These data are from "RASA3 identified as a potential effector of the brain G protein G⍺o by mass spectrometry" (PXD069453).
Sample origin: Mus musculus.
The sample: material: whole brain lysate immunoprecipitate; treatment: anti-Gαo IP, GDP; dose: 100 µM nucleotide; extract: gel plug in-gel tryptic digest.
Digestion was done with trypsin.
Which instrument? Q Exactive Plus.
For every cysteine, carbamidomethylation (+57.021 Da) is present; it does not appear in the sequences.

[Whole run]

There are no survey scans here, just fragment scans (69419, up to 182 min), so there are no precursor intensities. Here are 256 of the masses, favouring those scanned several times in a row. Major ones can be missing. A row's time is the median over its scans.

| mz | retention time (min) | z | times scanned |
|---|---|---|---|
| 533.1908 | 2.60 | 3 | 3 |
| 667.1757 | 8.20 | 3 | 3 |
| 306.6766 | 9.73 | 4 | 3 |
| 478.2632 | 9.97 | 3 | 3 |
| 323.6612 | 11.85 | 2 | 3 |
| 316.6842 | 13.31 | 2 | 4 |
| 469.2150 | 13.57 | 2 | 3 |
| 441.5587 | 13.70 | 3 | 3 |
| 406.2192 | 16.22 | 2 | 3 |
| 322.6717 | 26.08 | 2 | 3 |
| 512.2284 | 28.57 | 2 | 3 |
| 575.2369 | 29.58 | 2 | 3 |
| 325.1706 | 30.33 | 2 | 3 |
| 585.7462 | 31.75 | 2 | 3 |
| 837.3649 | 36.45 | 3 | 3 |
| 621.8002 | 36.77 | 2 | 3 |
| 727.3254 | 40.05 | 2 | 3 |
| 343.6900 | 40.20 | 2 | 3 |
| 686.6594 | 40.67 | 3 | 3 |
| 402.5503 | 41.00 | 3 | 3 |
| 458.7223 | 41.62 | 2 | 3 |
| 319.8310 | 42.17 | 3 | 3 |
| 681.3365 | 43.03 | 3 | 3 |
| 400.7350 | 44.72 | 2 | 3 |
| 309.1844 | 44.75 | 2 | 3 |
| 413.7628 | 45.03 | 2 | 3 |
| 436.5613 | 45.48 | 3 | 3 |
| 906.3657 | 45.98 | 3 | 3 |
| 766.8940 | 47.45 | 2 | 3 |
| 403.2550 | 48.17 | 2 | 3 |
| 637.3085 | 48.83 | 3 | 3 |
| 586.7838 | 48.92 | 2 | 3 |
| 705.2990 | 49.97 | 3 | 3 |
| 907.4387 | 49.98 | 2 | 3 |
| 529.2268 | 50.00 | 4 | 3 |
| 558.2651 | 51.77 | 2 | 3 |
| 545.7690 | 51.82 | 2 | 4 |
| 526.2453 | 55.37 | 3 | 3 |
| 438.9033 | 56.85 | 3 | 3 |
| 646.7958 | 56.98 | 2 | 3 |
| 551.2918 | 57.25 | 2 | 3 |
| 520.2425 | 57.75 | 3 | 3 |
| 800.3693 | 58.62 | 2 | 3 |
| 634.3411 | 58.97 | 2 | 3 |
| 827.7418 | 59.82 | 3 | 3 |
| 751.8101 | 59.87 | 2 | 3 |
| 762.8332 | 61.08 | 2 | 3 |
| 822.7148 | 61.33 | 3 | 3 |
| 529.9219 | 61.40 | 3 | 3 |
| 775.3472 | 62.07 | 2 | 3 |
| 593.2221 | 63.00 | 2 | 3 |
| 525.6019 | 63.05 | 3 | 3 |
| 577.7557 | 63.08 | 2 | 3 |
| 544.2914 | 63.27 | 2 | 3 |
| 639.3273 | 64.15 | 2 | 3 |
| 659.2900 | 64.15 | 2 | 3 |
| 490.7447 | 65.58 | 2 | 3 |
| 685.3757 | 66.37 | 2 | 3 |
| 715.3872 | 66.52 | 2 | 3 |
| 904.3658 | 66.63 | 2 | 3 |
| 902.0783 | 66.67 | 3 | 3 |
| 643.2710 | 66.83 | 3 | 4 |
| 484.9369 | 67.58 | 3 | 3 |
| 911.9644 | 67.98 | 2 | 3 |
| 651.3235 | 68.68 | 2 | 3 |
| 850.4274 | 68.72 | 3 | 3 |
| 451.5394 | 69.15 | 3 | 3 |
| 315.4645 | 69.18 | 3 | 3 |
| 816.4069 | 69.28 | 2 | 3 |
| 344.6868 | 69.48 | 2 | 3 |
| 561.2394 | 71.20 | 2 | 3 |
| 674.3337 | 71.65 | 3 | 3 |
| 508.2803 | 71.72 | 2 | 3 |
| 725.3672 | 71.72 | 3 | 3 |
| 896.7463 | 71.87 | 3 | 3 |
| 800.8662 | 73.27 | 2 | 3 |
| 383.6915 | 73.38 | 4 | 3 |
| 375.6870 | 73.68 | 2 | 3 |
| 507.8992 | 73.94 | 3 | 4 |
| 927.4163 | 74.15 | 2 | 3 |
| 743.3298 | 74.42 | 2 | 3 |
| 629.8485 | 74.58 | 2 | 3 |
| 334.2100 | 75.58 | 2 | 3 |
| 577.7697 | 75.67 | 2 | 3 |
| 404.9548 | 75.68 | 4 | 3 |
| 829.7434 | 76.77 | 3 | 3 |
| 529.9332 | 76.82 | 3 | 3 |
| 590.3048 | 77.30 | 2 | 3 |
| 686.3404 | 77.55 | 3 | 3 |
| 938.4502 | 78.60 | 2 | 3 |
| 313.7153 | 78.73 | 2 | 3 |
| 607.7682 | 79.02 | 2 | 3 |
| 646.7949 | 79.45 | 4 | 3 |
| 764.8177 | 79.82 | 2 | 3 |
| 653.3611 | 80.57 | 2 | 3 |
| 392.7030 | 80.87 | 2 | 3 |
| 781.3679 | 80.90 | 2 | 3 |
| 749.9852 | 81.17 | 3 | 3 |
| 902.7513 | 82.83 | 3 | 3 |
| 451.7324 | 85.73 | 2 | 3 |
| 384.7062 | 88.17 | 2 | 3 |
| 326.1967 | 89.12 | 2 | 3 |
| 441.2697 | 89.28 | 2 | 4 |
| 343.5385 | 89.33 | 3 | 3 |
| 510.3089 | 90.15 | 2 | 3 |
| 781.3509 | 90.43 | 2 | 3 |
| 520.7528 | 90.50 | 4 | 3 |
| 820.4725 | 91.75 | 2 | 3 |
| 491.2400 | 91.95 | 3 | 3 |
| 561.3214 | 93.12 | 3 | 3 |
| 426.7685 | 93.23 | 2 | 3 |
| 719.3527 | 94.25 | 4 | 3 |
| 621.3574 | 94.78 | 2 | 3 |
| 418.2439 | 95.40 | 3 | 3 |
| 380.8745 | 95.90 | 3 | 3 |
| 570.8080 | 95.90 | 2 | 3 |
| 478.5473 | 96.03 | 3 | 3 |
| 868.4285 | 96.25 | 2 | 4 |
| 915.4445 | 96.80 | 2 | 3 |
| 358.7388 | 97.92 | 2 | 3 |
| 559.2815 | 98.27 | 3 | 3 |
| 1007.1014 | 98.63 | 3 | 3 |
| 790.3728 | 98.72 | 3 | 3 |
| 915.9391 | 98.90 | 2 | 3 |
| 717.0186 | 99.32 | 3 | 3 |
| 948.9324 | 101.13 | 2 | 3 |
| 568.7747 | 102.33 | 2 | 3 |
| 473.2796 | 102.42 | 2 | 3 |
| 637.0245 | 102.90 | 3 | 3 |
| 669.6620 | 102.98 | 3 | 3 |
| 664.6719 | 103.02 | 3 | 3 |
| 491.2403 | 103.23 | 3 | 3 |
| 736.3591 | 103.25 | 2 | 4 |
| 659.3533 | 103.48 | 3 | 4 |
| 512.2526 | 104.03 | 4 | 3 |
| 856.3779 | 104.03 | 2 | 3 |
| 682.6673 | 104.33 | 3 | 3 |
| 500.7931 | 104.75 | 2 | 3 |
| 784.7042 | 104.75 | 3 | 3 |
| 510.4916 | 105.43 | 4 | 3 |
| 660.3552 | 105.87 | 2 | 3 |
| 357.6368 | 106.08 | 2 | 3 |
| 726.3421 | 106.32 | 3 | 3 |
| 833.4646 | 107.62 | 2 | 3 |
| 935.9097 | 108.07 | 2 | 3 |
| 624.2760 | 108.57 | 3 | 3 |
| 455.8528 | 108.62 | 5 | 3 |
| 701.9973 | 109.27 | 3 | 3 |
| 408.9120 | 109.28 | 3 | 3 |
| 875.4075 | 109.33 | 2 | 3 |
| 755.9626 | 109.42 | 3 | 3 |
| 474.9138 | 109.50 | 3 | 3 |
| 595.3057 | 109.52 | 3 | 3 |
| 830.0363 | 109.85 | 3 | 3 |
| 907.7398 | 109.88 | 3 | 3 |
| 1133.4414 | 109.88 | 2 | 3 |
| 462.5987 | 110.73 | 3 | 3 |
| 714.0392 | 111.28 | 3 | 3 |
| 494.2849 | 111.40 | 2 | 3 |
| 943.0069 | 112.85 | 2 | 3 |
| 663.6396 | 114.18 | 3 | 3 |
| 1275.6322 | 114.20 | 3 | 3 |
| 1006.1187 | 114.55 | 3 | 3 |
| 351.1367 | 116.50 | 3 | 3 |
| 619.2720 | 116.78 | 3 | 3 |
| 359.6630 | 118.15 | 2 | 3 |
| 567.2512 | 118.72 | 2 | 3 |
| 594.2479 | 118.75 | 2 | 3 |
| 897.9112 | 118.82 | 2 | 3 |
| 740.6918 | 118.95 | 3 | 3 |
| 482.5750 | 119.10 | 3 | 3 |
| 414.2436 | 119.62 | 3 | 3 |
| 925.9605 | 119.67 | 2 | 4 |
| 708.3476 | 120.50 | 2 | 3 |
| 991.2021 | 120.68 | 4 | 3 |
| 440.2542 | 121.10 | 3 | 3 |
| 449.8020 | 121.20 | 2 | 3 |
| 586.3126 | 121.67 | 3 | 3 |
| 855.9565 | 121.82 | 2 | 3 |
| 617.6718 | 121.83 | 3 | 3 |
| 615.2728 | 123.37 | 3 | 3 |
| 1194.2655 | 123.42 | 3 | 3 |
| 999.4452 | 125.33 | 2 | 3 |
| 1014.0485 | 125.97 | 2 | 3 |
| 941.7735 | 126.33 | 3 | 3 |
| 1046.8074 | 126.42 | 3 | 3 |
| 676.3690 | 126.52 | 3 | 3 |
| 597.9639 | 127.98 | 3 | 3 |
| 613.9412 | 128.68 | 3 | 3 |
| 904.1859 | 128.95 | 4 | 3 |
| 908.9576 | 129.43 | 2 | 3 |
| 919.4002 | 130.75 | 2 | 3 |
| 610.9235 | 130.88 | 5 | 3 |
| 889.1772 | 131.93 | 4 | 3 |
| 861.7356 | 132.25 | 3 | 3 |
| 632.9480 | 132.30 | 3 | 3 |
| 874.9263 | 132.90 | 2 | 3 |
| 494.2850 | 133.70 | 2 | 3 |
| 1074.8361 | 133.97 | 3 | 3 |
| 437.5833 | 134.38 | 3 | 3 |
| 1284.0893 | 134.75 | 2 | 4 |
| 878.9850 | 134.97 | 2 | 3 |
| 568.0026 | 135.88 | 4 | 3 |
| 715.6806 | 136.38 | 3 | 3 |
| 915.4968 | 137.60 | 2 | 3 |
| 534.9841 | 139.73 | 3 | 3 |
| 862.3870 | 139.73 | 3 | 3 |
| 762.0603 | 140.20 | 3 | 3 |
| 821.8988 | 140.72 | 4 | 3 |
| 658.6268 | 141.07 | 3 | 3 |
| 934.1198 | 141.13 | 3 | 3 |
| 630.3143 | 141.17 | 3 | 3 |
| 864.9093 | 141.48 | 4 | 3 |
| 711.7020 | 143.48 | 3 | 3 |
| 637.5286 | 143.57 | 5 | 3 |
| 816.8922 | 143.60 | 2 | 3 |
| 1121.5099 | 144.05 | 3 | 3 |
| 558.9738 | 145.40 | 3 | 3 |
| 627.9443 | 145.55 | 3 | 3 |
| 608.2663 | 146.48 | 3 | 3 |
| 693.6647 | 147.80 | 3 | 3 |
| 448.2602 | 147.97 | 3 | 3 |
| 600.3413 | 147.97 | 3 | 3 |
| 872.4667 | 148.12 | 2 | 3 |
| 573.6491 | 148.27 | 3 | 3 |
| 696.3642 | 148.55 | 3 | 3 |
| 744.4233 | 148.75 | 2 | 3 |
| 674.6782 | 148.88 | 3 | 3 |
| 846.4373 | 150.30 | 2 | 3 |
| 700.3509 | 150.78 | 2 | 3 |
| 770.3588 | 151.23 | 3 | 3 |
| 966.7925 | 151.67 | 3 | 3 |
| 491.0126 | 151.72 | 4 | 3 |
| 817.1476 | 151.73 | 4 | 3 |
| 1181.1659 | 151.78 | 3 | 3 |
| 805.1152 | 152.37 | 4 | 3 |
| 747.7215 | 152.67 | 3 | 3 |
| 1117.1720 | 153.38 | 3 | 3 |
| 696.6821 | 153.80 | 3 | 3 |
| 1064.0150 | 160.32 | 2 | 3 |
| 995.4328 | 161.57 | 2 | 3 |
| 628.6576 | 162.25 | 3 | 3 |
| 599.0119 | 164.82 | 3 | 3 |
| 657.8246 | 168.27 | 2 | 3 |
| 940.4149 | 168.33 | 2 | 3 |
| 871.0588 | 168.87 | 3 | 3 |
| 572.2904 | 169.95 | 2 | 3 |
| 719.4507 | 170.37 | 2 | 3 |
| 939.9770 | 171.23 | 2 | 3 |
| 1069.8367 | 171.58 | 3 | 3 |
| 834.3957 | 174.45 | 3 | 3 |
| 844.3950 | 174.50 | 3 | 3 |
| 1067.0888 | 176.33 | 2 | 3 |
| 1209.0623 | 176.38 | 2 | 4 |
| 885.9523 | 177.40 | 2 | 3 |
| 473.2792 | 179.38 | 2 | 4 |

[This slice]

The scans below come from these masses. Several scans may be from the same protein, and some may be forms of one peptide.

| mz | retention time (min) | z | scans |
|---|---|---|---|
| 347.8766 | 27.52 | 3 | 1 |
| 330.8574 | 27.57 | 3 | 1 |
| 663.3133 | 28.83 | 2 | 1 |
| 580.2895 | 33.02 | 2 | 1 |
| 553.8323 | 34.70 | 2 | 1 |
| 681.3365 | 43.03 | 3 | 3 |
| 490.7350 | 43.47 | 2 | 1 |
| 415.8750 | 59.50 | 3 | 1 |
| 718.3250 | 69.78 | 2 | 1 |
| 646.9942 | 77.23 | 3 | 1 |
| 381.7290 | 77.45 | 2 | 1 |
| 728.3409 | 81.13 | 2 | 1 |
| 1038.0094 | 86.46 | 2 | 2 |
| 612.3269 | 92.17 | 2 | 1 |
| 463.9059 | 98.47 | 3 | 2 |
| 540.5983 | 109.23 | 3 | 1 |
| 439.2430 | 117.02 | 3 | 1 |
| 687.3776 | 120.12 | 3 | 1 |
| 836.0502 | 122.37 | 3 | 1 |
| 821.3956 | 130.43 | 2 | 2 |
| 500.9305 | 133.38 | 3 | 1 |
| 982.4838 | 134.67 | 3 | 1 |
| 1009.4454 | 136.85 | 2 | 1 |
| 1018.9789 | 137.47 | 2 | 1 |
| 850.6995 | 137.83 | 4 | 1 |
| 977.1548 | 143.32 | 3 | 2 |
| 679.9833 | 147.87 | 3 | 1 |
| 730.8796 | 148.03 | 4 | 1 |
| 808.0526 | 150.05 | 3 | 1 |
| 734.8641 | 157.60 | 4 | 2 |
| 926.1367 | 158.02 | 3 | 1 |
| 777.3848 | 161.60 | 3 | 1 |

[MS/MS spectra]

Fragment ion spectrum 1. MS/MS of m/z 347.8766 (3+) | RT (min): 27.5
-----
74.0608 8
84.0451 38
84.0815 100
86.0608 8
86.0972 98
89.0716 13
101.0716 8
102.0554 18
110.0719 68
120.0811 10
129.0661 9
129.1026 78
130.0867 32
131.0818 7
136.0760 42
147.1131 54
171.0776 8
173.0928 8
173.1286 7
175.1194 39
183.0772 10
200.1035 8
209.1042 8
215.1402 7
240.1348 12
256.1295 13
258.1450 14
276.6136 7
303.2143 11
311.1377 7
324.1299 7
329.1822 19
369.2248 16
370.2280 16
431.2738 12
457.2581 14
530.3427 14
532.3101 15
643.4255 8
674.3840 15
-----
Candidates, best first:
#1 AQQALVQKR: 99%
Labelled peaks:
y1: 175.1194
y2: 303.2143
y3: 431.2738
y4: 530.3427
y5: 643.4255
b2: 200.1035
b2-NH3: 183.0772
b3-NH3: 311.1377
immonium Q-NH3: 84.0451
immonium K-NH3: 84.0815
immonium L/I: 86.0972
immonium Q: 101.0716

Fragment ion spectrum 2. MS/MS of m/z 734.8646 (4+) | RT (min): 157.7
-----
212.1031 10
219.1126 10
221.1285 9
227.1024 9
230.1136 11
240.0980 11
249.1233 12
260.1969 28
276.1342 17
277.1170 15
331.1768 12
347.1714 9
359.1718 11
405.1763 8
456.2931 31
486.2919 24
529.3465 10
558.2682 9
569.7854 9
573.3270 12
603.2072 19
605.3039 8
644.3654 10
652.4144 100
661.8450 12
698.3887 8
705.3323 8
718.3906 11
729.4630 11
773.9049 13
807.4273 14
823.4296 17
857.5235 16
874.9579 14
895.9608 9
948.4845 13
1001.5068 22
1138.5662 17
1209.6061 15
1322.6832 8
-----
Candidates, best first:
#1 FAGLQDLGVAN(+0.98)GEDLKETLTNCTEPLK as its M+2 isotope: 50%
#2 something else: 50%
Labelled peaks:
y2: 260.1969
y4: 486.2919
y13²⁺: 773.9049
b2: 219.1126
b3: 276.1342

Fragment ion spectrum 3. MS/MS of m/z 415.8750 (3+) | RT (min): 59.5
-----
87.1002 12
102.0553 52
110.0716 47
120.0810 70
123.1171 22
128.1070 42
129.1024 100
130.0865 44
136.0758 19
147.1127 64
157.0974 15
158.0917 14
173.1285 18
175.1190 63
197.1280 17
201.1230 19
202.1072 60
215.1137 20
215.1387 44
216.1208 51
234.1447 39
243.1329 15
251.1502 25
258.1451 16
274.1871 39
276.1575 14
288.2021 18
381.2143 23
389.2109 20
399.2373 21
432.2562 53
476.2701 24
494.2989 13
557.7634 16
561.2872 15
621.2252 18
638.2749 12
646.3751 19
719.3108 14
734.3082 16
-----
Candidates, best first:
#1 LEENHELFSK: 99%
Labelled peaks:
y1: 147.1127
y2: 234.1447
y3: 381.2143
y4: 494.2989
b2: 243.1329
y1-H2O: 129.1024
y1-NH3: 130.0865
y9-H2O²⁺: 557.7634
b6-H2O: 734.3082
a2: 215.1387
immonium E: 102.0553
immonium H: 110.0716
immonium F: 120.0810

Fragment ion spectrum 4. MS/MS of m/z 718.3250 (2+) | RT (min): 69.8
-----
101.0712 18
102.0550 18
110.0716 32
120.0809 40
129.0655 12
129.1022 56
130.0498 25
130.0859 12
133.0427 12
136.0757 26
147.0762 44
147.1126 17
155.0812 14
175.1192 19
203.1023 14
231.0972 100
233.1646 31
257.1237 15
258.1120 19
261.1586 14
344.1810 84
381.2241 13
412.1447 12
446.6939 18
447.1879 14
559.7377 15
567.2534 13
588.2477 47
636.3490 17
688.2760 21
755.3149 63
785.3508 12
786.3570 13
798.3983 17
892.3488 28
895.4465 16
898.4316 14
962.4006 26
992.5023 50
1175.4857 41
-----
Candidates, best first:
#1 FLGPEHGMSSMSR: 99%
Labelled peaks:
y1: 175.1192
y5: 567.2534
y7: 755.3149
y8²⁺: 446.6939
y10²⁺: 559.7377
y11: 1175.4857
y11²⁺: 588.2477
b2: 261.1586
a2: 233.1646
immonium E: 102.0550
immonium H: 110.0716
immonium F: 120.0809

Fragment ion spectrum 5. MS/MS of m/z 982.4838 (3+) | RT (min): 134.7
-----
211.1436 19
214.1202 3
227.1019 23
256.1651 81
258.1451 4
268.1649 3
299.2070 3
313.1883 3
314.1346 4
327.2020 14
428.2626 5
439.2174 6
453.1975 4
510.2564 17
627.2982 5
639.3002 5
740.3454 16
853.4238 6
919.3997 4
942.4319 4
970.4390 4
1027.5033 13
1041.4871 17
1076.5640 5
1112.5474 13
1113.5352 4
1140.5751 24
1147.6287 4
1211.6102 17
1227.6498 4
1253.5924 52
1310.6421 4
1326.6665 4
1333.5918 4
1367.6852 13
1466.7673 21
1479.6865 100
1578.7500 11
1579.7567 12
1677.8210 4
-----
Candidates, best first:
#1 AALAGGTTM(+15.99)IIDHVVPEPESSLTEAYEK: 90%
Labelled peaks:
y3: 439.2174
y4: 510.2564
y5: 639.3002
y6: 740.3454
y7: 853.4238
y9: 1027.5033
y11: 1253.5924
y11²⁺: 627.2982
y13: 1479.6865
y14: 1578.7500
y15: 1677.8210
b3: 256.1651
b4: 327.2020
b14: 1367.6852
b15: 1466.7673
y2-H2O: 258.1451
a4: 299.2070
PE internal: 227.1019
ALAG internal: 313.1883
PES internal: 314.1346
PEPE internal: 453.1975
y14 isotope: 1579.7567

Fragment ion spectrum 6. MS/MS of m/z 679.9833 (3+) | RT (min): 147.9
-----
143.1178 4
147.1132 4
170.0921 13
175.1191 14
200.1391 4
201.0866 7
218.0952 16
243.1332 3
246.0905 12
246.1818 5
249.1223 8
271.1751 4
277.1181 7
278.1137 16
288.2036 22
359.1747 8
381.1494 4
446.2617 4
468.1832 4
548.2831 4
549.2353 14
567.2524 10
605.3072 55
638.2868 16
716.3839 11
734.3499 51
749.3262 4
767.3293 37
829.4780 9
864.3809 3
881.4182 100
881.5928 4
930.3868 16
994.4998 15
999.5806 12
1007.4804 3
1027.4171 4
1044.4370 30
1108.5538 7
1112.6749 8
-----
Candidates, best first:
#1 N(+0.98)HQSVAEYNIFEGMELR: 90%
#2 NHQ(+0.98)SVAEYNIFEGMELR: 10%
Labelled peaks for the leading candidate:
y1: 175.1191
y2: 288.2036
y4: 548.2831
y5: 605.3072
y6: 734.3499
y7: 881.4182
y8: 994.4998
y9: 1108.5538
b3: 381.1494
b4: 468.1832
b5: 567.2524
b6: 638.2868
b7: 767.3293
b8: 930.3868
b9: 1044.4370
y2-NH3: 271.1751
y7-NH3: 864.3809
b5-H2O: 549.2353
b7-H2O: 749.3262
b9-NH3: 1027.4171
AE internal: 201.0866
EL internal: 243.1332
FE-CO internal: 249.1223
FE internal: 277.1181
YN internal: 278.1137

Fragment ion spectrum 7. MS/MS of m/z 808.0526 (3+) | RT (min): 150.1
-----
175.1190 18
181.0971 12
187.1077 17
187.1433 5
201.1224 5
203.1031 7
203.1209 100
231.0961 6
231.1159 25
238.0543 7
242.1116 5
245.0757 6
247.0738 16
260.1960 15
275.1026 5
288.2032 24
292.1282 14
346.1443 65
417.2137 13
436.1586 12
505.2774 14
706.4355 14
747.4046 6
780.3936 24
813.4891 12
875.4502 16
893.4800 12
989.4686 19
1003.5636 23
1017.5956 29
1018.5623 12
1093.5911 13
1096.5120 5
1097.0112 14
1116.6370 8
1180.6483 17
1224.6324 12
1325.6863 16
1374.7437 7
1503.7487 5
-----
Candidates, best first:
#1 VMDVTEDEEEEIKQEINMLK: 99%
Labelled peaks:
y2: 260.1960
y4: 505.2774
y6: 747.4046
y7: 875.4502
y8: 1003.5636
y9: 1116.6370
y11: 1374.7437
y12: 1503.7487
y16²⁺: 989.4686
y18²⁺: 1096.5120
b2: 231.1159
b3: 346.1443
a2: 203.1209
VT internal: 201.1224
TE-CO internal: 203.1031
TE internal: 231.0961
ED internal: 245.0757
MD internal: 247.0738

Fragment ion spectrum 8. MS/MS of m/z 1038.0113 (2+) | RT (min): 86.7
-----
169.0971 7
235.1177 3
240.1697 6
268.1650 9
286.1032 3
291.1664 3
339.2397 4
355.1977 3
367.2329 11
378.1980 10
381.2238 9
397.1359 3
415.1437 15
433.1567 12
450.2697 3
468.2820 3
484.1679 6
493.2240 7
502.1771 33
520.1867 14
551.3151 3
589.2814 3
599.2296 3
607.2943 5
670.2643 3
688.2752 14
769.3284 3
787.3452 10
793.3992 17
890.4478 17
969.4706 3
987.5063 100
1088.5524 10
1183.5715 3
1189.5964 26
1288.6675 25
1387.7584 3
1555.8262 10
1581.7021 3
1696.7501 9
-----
Candidates, best first:
#1 (+42.01)-SSDTSPAVVTTPPPPSMPHK: 99%
Labelled peaks:
y3: 381.2238
y7: 793.3992
y8: 890.4478
y9: 987.5063
y10: 1088.5524
y11: 1189.5964
y12: 1288.6675
y15: 1555.8262
b4: 433.1567
b5: 520.1867
b7: 688.2752
b8: 787.3452
b4-H2O: 415.1437
b5-H2O: 502.1771
b6-H2O: 599.2296
b7-H2O: 670.2643
b8-H2O: 769.3284
PA internal: 169.0971
PH internal: 235.1177
PAV internal: 268.1650
SPAV internal: 355.1977
PAVV internal: 367.2329
PAVVT internal: 468.2820

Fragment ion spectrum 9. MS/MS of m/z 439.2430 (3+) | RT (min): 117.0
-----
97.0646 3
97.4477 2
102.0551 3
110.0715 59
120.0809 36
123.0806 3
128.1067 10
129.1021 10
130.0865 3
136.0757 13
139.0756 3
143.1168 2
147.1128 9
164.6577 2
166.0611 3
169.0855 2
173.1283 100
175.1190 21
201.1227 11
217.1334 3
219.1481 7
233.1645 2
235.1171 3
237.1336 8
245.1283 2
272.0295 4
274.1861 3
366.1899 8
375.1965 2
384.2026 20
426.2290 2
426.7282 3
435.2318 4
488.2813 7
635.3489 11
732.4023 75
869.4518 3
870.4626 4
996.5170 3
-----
Candidates, best first:
#1 SLFVHPFLAER: 99%
Labelled peaks:
y1: 175.1190
y3: 375.1965
y4: 488.2813
y5: 635.3489
y6: 732.4023
y7: 869.4518
y7²⁺: 435.2318
b2: 201.1227
y7-H2O²⁺: 426.2290
a2: 173.1283
PF-CO internal: 217.1334
HP internal: 235.1171
VH internal: 237.1336
PF internal: 245.1283
FVH internal: 384.2026
immonium E: 102.0551
immonium H: 110.0715
immonium F: 120.0809

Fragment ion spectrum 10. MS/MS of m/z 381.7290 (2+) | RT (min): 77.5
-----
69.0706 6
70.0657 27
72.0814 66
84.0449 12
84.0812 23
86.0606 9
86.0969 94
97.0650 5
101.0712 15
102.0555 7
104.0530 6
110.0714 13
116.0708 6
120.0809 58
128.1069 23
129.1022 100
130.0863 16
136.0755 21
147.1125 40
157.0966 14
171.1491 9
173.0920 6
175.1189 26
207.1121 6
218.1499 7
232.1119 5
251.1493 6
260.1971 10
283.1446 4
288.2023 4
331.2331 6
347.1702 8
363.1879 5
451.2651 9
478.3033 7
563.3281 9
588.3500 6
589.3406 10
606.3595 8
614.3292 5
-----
Candidates, best first:
#1 GVQFALK: 85%
#2 something else: 15%
Labelled peaks:
y1: 147.1125
y2: 260.1971
y3: 331.2331
y4: 478.3033
y5: 606.3595
b2: 157.0966
y1-NH3: 130.0863
a2: 129.1022
QFA internal: 347.1702
immonium V: 72.0814
immonium Q-NH3: 84.0449
immonium K-NH3: 84.0812
immonium L/I: 86.0969
immonium Q: 101.0712
immonium F: 120.0809

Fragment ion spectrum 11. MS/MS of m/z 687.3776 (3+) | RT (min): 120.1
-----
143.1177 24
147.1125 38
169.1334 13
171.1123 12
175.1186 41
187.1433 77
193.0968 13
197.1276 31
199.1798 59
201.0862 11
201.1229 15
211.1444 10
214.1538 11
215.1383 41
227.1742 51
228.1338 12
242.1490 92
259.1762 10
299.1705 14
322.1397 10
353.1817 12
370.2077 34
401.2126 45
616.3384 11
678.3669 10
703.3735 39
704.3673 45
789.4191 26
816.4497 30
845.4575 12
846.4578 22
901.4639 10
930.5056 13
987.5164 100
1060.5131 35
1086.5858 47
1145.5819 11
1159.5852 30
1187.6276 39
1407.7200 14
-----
Candidates, best first:
#1 GAIQLGIGYTVGNLSSKPER: 99%
Labelled peaks:
y1: 175.1186
y3: 401.2126
y5: 616.3384
y6: 703.3735
y7: 816.4497
y8: 930.5056
y9: 987.5164
y10: 1086.5858
y11: 1187.6276
y13: 1407.7200
y13²⁺: 704.3673
y15²⁺: 789.4191
b3: 242.1490
b4: 370.2077
y17-NH3²⁺: 901.4639
b4-NH3: 353.1817
a3: 214.1538
LG-CO internal: 143.1177
LG internal: 171.1123
TV internal: 201.1229
NL internal: 228.1338
QLG internal: 299.1705
GYT internal: 322.1397

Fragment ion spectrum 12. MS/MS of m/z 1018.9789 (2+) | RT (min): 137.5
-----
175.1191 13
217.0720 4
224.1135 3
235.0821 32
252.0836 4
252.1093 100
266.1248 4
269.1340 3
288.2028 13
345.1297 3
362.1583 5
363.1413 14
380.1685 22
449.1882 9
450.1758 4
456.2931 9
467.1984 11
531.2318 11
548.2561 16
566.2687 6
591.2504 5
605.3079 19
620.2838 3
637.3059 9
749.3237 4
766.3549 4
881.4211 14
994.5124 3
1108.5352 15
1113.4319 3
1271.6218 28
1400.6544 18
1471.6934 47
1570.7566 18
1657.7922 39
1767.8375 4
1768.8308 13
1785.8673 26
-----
Compared with scan 6, the neutral mass is about 0.98 Da lighter. The peaks in common include that scan's y1, y2, y5, y7 and y8. Shifted by that mass: scan 6's b3 to 380.1685, b4 to 467.1984, b5 to 566.2687, b6 to 637.3059, b7 to 766.3549.
Candidates, best first:
#1 NHQSVAEYNIFEGMELR: 99%
Labelled peaks:
y1: 175.1191
y2: 288.2028
y5: 605.3079
y7: 881.4211
y8: 994.5124
y10: 1271.6218
y11: 1400.6544
y12: 1471.6934
y13: 1570.7566
y14: 1657.7922
y15: 1785.8673
b2: 252.1093
b3: 380.1685
b4: 467.1984
b5: 566.2687
b6: 637.3059
b7: 766.3549
y15-H2O: 1767.8375
y15-NH3: 1768.8308
b2-NH3: 235.0821
b3-H2O: 362.1583
b3-NH3: 363.1413
b4-H2O: 449.1882
b4-NH3: 450.1758
b5-H2O: 548.2561
b6-NH3: 620.2838
b7-NH3: 749.3237
a2: 224.1135
HQ internal: 266.1248

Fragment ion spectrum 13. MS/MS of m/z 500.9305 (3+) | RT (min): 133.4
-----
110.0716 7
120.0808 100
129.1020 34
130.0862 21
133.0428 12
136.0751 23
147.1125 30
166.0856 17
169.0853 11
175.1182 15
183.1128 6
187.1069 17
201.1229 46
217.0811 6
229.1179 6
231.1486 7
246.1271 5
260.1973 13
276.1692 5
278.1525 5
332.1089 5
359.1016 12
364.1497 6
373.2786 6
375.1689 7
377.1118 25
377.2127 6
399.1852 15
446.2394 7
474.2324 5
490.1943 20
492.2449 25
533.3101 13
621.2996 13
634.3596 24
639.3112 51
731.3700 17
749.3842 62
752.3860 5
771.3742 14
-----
Candidates, best first:
#1 KFTDFIDTCLIK: 99%
Labelled peaks:
y1: 147.1125
y2: 260.1973
y3: 373.2786
y4: 533.3101
y5: 634.3596
y6: 749.3842
b2: 276.1692
b3: 377.2127
b4: 492.2449
b5: 639.3112
b6: 752.3860
b10²⁺: 621.2996
y1-H2O: 129.1020
y1-NH3: 130.0862
y6-H2O: 731.3700
b4-H2O: 474.2324
ID-CO internal: 201.1229
TD internal: 217.0811
ID internal: 229.1179
DTC-H2O internal: 359.1016
FTD internal: 364.1497
TCL internal: 375.1689
DTC internal: 377.1118
IDTC internal: 490.1943
immonium F: 120.0808
immonium C(cam): 133.0428

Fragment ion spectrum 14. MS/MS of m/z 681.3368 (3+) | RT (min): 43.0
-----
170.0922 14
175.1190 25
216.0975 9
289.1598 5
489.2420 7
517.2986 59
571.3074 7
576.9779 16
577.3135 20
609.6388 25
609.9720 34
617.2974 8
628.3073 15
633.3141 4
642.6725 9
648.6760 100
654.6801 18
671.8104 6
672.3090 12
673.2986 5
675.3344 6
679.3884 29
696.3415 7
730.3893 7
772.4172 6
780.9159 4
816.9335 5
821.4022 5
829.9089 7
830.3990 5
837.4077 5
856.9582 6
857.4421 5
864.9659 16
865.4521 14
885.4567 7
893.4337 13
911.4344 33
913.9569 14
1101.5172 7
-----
Candidates, best first:
#1 GGTPAGSTRGS(+79.97)PTRPNPPVR: 85%
#2 something else: 15%
Labelled peaks:
y1: 175.1190
y6: 679.3884
y9²⁺: 517.2986
y15²⁺: 829.9089
y17²⁺: 913.9569
y17³⁺: 609.6388
b3: 216.0975
y15-H3PO4²⁺: 780.9159
y15-NH3²⁺: 821.4022
y17-H3PO4²⁺: 864.9659
b11-H3PO4: 911.4344
b14-H2O²⁺: 673.2986
b19-H3PO4²⁺: 885.4567
precursor-H3PO4³⁺: 648.6760
precursor-H2O³⁺: 675.3344
y17³⁺ isotope: 609.9720

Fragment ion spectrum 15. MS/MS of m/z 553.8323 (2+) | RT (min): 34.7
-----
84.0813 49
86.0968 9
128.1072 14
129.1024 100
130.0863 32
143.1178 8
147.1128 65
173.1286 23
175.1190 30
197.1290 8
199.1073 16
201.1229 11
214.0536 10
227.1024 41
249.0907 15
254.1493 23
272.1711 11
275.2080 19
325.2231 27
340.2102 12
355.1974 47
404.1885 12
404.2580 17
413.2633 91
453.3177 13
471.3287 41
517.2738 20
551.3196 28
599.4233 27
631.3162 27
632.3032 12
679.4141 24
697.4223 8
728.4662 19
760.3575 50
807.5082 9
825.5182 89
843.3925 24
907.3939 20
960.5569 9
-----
Candidates, best first:
#1 (-17.03)-QAVPEKPVKK: 99%
Labelled peaks:
y1: 147.1128
y2: 275.2080
y4: 471.3287
y5: 599.4233
y6: 728.4662
y7: 825.5182
y7²⁺: 413.2633
b9: 960.5569
y1-H2O: 129.1024
y1-NH3: 130.0863
y4-H2O: 453.3177
y7-H2O: 807.5082
y7-H2O²⁺: 404.2580
a3: 254.1493
KPV internal: 325.2231
PEK internal: 355.1974
PEKPV internal: 551.3196
PEKPVK internal: 679.4141
immonium K-NH3: 84.0813

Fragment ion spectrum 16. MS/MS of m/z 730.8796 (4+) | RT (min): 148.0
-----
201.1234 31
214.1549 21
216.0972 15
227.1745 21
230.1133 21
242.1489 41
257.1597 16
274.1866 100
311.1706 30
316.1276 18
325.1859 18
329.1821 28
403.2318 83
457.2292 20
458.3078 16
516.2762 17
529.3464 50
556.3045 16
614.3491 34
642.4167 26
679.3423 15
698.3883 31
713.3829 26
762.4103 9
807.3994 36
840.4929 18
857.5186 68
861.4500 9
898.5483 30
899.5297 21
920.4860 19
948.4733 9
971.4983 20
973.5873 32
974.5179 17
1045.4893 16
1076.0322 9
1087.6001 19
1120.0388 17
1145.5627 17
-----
Candidates, best first:
#1 VTQILQSPAFREDLECLIQEQM(+15.99)KK: 90%
Labelled peaks:
y5: 679.3423
y6: 807.3994
y7: 920.4860
y17²⁺: 1076.0322
b2: 201.1234
b3: 329.1821
b3-H2O: 311.1706

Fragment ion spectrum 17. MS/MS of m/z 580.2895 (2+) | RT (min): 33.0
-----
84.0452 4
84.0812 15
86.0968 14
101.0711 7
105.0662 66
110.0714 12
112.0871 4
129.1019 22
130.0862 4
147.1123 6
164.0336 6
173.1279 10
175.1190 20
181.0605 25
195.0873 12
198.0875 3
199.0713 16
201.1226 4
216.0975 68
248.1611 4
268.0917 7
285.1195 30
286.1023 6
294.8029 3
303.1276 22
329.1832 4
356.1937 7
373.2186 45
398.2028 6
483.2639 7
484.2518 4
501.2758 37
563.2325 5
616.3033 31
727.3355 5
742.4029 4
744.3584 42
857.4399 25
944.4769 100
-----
Candidates, best first:
#1 SQSLQDQPTR: 99%
Labelled peaks:
y1: 175.1190
y3: 373.2186
y4: 501.2758
y5: 616.3033
y6: 744.3584
y7: 857.4399
y8: 944.4769
b2: 216.0975
b3: 303.1276
y3-NH3: 356.1937
y4-H2O: 483.2639
y4-NH3: 484.2518
y6-NH3: 727.3355
b2-H2O: 198.0875
b2-NH3: 199.0713
b3-H2O: 285.1195
b3-NH3: 286.1023
b4-H2O: 398.2028
SL-CO internal: 173.1279
SL internal: 201.1226
QSL internal: 329.1832
immonium Q-NH3: 84.0452
immonium L/I: 86.0968
immonium Q: 101.0711
immonium R-NH3: 112.0871

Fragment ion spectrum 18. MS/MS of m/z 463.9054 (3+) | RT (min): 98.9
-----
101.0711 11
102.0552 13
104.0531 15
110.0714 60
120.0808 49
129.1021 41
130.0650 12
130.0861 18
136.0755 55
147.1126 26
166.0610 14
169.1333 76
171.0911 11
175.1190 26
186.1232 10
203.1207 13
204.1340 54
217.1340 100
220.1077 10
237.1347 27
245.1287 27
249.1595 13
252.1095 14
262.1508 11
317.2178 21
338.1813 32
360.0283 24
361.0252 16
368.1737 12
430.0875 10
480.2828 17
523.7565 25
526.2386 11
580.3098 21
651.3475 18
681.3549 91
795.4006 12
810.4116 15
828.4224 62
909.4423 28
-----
Candidates, best first:
#1 LMVHNWEYLGK: 99%
Labelled peaks:
y1: 147.1126
y2: 204.1340
y3: 317.2178
y4: 480.2828
y6: 795.4006
y7: 909.4423
y8²⁺: 523.7565
b2: 245.1287
y1-H2O: 129.1021
y1-NH3: 130.0861
y2-H2O: 186.1232
a2: 217.1340
VH internal: 237.1347
HN internal: 252.1095
MVH internal: 368.1737
immonium E: 102.0552
immonium M: 104.0531
immonium H: 110.0714
immonium Y: 136.0755

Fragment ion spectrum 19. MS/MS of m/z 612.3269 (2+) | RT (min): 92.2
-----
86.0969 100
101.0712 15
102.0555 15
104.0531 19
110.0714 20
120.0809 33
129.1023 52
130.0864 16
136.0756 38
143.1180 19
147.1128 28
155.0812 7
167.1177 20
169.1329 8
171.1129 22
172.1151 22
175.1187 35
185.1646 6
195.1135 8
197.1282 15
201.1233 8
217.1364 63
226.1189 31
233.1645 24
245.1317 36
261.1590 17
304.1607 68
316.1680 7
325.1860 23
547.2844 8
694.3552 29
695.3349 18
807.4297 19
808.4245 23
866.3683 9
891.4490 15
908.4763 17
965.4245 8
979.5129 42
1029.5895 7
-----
Candidates, best first:
#1 MLATLFKDER: 99%
Labelled peaks:
y1: 175.1187
y2: 304.1607
y4: 547.2844
y5: 694.3552
y6: 807.4297
y7: 908.4763
y8: 979.5129
b2: 245.1317
b3: 316.1680
y7-NH3: 891.4490
a2: 217.1364
LF-CO internal: 233.1645
LF internal: 261.1590
immonium L/I: 86.0969
immonium E: 102.0555
immonium M: 104.0531
immonium F: 120.0809

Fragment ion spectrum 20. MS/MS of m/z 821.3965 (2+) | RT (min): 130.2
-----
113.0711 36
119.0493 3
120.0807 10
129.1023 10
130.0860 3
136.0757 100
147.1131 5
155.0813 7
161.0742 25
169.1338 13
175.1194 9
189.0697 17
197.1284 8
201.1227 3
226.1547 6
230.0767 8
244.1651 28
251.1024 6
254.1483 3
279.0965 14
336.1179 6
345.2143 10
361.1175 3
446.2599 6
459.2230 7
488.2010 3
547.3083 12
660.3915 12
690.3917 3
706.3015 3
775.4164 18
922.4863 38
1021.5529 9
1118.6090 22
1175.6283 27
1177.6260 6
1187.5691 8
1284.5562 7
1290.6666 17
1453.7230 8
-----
Candidates, best first:
#1 GMYDGPVFDLTTTPK: 99%
Labelled peaks:
y1: 147.1131
y2: 244.1651
y3: 345.2143
y4: 446.2599
y5: 547.3083
y6: 660.3915
y7: 775.4164
y8: 922.4863
y9: 1021.5529
y10: 1118.6090
y11: 1175.6283
y12: 1290.6666
y13: 1453.7230
b2: 189.0697
y1-H2O: 129.1023
y1-NH3: 130.0860
y2-H2O: 226.1547
a2: 161.0742
GP internal: 155.0813
PV-CO internal: 169.1338
PV internal: 197.1284
YD-CO internal: 251.1024
GPV internal: 254.1483
YD internal: 279.0965
YDG internal: 336.1179
PVFD internal: 459.2230
immonium F: 120.0807
immonium Y: 136.0757

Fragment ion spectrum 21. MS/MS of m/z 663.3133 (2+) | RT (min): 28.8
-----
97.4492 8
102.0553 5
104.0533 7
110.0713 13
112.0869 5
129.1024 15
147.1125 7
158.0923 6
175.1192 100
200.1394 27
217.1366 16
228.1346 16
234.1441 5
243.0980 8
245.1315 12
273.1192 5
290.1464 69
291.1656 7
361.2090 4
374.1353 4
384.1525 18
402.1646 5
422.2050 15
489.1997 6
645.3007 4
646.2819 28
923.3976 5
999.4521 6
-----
Candidates, best first: no reliable match

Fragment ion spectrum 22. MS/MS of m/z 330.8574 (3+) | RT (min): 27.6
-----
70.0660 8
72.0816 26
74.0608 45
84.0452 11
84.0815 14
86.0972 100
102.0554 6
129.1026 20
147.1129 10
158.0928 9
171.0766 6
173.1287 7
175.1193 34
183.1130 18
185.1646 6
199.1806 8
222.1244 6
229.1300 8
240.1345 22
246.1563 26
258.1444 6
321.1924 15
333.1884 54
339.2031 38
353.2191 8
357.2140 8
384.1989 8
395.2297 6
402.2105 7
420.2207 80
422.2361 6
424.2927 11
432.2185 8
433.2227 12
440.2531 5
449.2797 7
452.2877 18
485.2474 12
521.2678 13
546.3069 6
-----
Candidates, best first:
#1 KEVLNM(+15.99)LK: 60%
#2 something else: 40%
Labelled peaks:
y1: 147.1129
y1²⁺: 74.0608
y4: 521.2678
b2: 258.1444
b3: 357.2140
y1-H2O: 129.1026
b2-H2O: 240.1345
b3-H2O: 339.2031
b4-H2O: 452.2877
immonium V: 72.0816
immonium E-H2O: 84.0452
immonium K-NH3: 84.0815
immonium L/I: 86.0972
immonium E: 102.0554

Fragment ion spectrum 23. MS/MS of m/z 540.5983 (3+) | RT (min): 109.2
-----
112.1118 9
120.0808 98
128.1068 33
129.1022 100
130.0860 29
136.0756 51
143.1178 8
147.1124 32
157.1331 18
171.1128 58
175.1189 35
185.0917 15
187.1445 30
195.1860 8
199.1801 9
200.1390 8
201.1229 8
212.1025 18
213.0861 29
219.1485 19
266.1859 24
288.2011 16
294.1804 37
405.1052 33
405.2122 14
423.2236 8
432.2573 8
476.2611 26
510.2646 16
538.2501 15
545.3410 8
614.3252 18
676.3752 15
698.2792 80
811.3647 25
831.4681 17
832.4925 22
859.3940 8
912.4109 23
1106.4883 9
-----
Candidates, best first:
#1 RATVEGFDAYFTSR: 90%
Labelled peaks:
y1: 175.1189
y4: 510.2646
y7: 859.3940
b6: 614.3252
immonium F: 120.0808
immonium Y: 136.0756

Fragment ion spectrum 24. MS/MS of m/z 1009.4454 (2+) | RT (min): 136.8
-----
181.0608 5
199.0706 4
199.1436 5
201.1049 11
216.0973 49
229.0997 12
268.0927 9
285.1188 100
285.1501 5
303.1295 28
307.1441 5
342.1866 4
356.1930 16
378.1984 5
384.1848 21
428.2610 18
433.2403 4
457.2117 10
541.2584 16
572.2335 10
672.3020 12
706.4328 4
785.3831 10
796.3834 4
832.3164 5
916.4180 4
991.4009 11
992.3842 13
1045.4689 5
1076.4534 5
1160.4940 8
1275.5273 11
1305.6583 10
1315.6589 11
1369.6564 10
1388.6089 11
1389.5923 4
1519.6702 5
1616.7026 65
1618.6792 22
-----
Candidates, best first:
#1 SQSVPMLDDEMLMYGSSK: 99%
Labelled peaks:
y4: 378.1984
y5: 541.2584
y6: 672.3020
y7: 785.3831
y8: 916.4180
y9: 1045.4689
y10: 1160.4940
y11: 1275.5273
y12: 1388.6089
y14: 1616.7026
b2: 216.0973
b3: 303.1295
y10-NH3²⁺: 572.2335
b2-NH3: 199.0706
b3-H2O: 285.1188
b4-H2O: 384.1848
PM-CO internal: 201.1049
PM internal: 229.0997
PML internal: 342.1866
PMLD internal: 457.2117

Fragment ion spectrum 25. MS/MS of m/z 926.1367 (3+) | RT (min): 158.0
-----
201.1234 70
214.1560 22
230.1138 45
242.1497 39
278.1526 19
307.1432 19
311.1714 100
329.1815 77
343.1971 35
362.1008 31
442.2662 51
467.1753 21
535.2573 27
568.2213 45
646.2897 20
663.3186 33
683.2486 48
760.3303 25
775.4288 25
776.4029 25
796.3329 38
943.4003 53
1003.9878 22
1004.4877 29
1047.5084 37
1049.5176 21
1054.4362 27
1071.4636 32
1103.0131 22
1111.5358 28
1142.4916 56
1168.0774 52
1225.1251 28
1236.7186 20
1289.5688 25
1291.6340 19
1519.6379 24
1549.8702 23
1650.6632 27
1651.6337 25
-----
Against scan 16, the neutral mass is about 144.10 Da lighter. Recurring here: that scan's b2 and b3. Shifted by that mass, divided by the ion's charge: that scan's y7 to 776.4029 (y6 here), y17²⁺ to 1003.9878 (y16²⁺ here).
Candidates, best first:
#1 VTQILQSPAFREDLECLIQEQMK: 99%
Labelled peaks:
y2: 278.1526
y4: 535.2573
y5: 663.3186
y6: 776.4029
y8: 1049.5176
y10: 1291.6340
y16²⁺: 1003.9878
y17²⁺: 1047.5084
y18²⁺: 1111.5358
y19²⁺: 1168.0774
b2: 201.1234
b3: 329.1815
b4: 442.2662
y5-NH3: 646.2897
y18-NH3²⁺: 1103.0131
b3-H2O: 311.1714
QI-CO internal: 214.1560
TQ internal: 230.1138
QI internal: 242.1497
TQI internal: 343.1971
y16²⁺ isotope: 1004.4877

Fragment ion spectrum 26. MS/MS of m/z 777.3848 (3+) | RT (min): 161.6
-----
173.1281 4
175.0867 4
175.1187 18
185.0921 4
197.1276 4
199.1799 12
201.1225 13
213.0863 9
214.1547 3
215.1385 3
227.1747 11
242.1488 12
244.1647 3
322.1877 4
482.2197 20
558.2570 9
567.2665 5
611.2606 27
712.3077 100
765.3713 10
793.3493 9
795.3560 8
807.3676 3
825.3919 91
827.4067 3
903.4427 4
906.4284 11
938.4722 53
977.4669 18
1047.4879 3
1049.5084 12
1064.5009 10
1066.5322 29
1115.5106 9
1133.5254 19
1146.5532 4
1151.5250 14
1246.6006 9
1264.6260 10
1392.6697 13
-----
Candidates, best first:
#1 DPSQVEHLASSLQLITECFR: 99%
Labelled peaks:
y1: 175.1187
y2: 322.1877
y3: 482.2197
y4: 611.2606
y5: 712.3077
y6: 825.3919
y7: 938.4722
y8: 1066.5322
b2: 213.0863
b7: 793.3493
b8: 906.4284
b9: 977.4669
b10: 1064.5009
b11: 1151.5250
b12: 1264.6260
b13: 1392.6697
y8-NH3: 1049.5084
b11-H2O: 1133.5254
b11-H2O²⁺: 567.2665
b12-H2O: 1246.6006
a2: 185.0921
SL-CO internal: 173.1281
IT-H2O internal: 197.1276
LI-CO internal: 199.1799
SL internal: 201.1225
LQ-CO internal: 214.1547
IT internal: 215.1385
LI internal: 227.1747
LQ internal: 242.1488

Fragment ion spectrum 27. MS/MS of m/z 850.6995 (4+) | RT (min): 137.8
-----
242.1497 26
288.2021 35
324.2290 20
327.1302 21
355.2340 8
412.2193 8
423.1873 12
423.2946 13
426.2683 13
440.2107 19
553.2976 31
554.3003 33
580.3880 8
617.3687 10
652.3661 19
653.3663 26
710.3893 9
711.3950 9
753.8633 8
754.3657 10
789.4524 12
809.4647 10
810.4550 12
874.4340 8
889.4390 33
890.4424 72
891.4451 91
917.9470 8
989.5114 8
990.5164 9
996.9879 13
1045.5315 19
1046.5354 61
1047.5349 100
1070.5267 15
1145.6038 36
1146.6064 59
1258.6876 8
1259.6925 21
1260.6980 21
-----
Candidates, best first:
#1 GALLAVKPLGPTAAFSASQIPSEREDVQYDLR: 90%
Labelled peaks:
y2: 288.2021
y12²⁺: 753.8633
y14²⁺: 874.4340
y15²⁺: 917.9470
y17²⁺: 996.9879
y18²⁺: 1070.5267
b3: 242.1497
b4: 355.2340
b5: 426.2683
y7-H2O: 890.4424
y12²⁺ isotope: 754.3657

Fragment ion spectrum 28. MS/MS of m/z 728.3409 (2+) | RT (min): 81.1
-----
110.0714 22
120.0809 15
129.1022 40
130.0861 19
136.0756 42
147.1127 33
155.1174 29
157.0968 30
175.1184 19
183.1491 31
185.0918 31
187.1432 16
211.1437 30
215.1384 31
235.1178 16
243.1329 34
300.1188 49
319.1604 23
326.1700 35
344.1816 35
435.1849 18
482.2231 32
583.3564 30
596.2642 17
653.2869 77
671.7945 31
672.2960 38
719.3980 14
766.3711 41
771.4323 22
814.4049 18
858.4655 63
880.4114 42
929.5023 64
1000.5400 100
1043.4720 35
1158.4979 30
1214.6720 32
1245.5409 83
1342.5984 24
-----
Candidates, best first:
#1 IPSDYNLGNYGDK: 99%
Labelled peaks:
y1: 147.1127
y3: 319.1604
y4: 482.2231
y5: 596.2642
y6: 653.2869
y7: 766.3711
y8: 880.4114
y9: 1043.4720
y10: 1158.4979
y11: 1245.5409
y12: 1342.5984
y12²⁺: 671.7945
b2: 211.1437
y1-H2O: 129.1022
y1-NH3: 130.0861
b6-H2O: 672.2960
a2: 183.1491
PS-CO internal: 157.0968
PS internal: 185.0918
PSD internal: 300.1188
immonium Y: 136.0756

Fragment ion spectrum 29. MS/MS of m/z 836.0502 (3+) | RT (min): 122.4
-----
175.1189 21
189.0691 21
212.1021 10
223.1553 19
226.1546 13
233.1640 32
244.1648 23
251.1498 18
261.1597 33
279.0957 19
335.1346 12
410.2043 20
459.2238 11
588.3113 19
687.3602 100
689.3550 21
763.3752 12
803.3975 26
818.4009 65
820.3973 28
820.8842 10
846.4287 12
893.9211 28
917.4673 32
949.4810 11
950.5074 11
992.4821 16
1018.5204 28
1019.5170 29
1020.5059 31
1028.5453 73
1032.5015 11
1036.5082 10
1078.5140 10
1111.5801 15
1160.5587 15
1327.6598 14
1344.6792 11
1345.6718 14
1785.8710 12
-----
Candidates, best first:
#1 GMYDGPVFDLTTT(+79.97)PKGGTPAGSTR: 80%
#2 GMYDGPVFDLT(+79.97)TTPKGGTPAGSTR: 5%
#3 something else: 15%
Labelled peaks for the leading candidate:
y1: 175.1189
y6: 588.3113
y7: 689.3550
y9: 803.3975
y11: 1028.5453
y16²⁺: 820.3973
y17²⁺: 893.9211
y20²⁺: 1020.5059
b2: 189.0691
y12-H3PO4: 1111.5801
PVFD internal: 459.2238

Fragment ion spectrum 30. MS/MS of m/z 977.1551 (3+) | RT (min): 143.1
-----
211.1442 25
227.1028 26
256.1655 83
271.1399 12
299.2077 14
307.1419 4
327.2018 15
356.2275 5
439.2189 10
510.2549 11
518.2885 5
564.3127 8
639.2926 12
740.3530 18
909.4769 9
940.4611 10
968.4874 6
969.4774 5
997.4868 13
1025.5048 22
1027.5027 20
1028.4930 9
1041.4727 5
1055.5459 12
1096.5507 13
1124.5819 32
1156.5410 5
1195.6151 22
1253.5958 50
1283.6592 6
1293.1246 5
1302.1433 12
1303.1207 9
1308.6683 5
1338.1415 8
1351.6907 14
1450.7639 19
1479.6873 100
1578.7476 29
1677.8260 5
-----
Compared with scan 5, the neutral mass is about 15.99 Da lighter. Recurring here: that scan's y4, y5, y6, y9, y11, y13, y14 and y15. Shifted by that mass: scan 5's b14 to 1351.6907, b15 to 1450.7639.
Candidates, best first:
#1 AALAGGTTMIIDHVVPEPESSLTEAYEK: 90%
Labelled peaks:
y3: 439.2189
y4: 510.2549
y5: 639.2926
y6: 740.3530
y8: 940.4611
y9: 1027.5027
y10: 1156.5410
y11: 1253.5958
y13: 1479.6873
y14: 1578.7476
y15: 1677.8260
y24²⁺: 1302.1433
b3: 256.1655
b4: 327.2018
b14: 1351.6907
b15: 1450.7639
y24-H2O²⁺: 1293.1246
a4: 299.2077
PE internal: 227.1028

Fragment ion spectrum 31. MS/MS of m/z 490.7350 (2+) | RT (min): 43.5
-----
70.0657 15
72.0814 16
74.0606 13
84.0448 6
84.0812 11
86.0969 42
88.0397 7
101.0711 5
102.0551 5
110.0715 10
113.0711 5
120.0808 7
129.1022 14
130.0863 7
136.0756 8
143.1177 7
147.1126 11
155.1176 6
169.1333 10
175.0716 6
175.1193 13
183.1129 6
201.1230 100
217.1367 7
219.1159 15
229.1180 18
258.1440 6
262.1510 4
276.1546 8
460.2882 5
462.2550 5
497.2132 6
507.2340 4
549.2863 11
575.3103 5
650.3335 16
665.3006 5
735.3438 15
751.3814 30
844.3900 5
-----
Candidates, best first:
#1 LMTQMNSR: 55%
#2 something else: 45%
Labelled peaks:
y1: 175.1193
y2: 262.1510
y4: 507.2340
a2: 217.1367
immonium T: 74.0606
immonium Q-NH3: 84.0448
immonium L/I: 86.0969
immonium Q: 101.0711

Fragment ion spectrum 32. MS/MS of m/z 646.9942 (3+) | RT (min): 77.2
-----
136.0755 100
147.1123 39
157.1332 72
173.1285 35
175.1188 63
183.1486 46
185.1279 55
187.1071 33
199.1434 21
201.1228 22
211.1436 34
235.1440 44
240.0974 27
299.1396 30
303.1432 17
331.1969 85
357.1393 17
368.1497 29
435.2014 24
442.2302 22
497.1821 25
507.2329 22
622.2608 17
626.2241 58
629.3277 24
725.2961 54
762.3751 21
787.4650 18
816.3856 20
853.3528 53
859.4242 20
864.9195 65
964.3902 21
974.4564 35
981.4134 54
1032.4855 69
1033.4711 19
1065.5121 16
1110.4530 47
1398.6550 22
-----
Candidates, best first:
#1 IPPPFAHNSEYVQQPSK: 90%
Labelled peaks:
y1: 147.1123
y3: 331.1969
y9: 1065.5121
y14²⁺: 816.3856
y15²⁺: 864.9195
b2: 211.1436
y4-NH3: 442.2302
a2: 183.1486
immonium Y: 136.0755

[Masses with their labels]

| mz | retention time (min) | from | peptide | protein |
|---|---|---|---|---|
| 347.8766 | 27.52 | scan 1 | AQQALVQKR | Atp5pb |
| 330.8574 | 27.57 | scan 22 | KEVLNM(+15.99)LK (uncertain) | Glg1, if the peptide is right |
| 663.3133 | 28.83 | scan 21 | unlabelled | - |
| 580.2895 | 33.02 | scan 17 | SQSLQDQPTR | Mink1 |
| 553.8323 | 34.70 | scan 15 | (-17.03)-QAVPEKPVKK | Sub1 |
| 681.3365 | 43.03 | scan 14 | GGTPAGSTRGS(+79.97)PTRPNPPVR | Dpysl3 |
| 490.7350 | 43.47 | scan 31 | LMTQMNSR (uncertain) | Hsdl2, if the peptide is right |
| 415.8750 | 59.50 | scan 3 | LEENHELFSK | Add3 |
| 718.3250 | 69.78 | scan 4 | FLGPEHGMSSMSR | Lrrc7 |
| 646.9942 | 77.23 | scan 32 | IPPPFAHNSEYVQQPSK | Lrrc7 |
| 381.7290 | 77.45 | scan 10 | GVQFALK | Ptpmt1 |
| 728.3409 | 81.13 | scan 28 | IPSDYNLGNYGDK | Lrrc7 |
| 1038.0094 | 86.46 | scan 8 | (+42.01)-SSDTSPAVVTTPPPPSMPHK | Add3 |
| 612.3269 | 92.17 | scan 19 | MLATLFKDER | Cops4 |
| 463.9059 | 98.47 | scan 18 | LMVHNWEYLGK | Atp6v1h |
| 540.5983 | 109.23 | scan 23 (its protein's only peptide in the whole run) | RATVEGFDAYFTSR | Grm7 (rests on one peptide) |
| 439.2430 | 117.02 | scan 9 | SLFVHPFLAER | Ube4a |
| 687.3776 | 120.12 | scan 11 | GAIQLGIGYTVGNLSSKPER | Pip5k1c |
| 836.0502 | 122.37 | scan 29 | GMYDGPVFDLTTT(+79.97)PKGGTPAGSTR (site uncertain) | Dpysl3 |
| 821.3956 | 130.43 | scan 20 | GMYDGPVFDLTTTPK | Dpysl3 |
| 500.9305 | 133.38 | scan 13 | KFTDFIDTCLIK | Mink1 |
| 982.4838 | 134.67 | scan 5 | AALAGGTTM(+15.99)IIDHVVPEPESSLTEAYEK | Dpysl3 |
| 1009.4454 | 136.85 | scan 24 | SQSVPMLDDEMLMYGSSK | Lrrc7 |
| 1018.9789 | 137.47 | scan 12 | NHQSVAEYNIFEGMELR | Dpysl3 |
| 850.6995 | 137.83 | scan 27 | GALLAVKPLGPTAAFSASQIPSEREDVQYDLR | Pip5k1c |
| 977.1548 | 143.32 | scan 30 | AALAGGTTMIIDHVVPEPESSLTEAYEK | Dpysl3 |
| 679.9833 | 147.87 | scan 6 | N(+0.98)HQSVAEYNIFEGMELR (site uncertain) | Dpysl3 |
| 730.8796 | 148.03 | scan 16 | VTQILQSPAFREDLECLIQEQM(+15.99)KK | Add3 |
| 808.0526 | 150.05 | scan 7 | VMDVTEDEEEEIKQEINMLK | Mink1 |
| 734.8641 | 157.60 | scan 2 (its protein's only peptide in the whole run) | FAGLQDLGVAN(+0.98)GEDLKETLTNCTEPLK as its M+2 isotope (uncertain) | Nelfb, if the peptide is right (rests on one peptide) |
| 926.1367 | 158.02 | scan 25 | VTQILQSPAFREDLECLIQEQMK | Add3 |
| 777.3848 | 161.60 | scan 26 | DPSQVEHLASSLQLITECFR | Atxn10 |

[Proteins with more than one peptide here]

- Scans 3, 8, 16 and 25: 4 peptides of Gamma-adducin (Add3, Q9QYB5). These scans cover residues 2-21, 58-81 and 608-617 of its 706 residues.
- Scans 4, 24, 28 and 32: 4 peptides of Leucine-rich repeat-containing protein 7 (Lrrc7, Q80TE7). These scans cover residues 984-1014, 1048-1064 and 1231-1243 of its 1490 residues.
- Scans 5, 6, 12, 14, 20, 29 and 30: 5 peptides of Dihydropyrimidinase-related protein 3 (Dpysl3, Q62188). These scans cover residues 95-122, 424-440 and 497-531 of its 570 residues.
- Scans 7, 13 and 17: 3 peptides of Misshapen-like kinase 1 (Mink1, Q9JM52). These scans cover residues 55-74, 261-272 and 601-610 of its 1308 residues.
- Scans 11 and 27: 2 peptides of Phosphatidylinositol 4-phosphate 5-kinase type-1 gamma (Pip5k1c, O70161). These scans cover residues 81-100 and 460-491 of its 661 residues.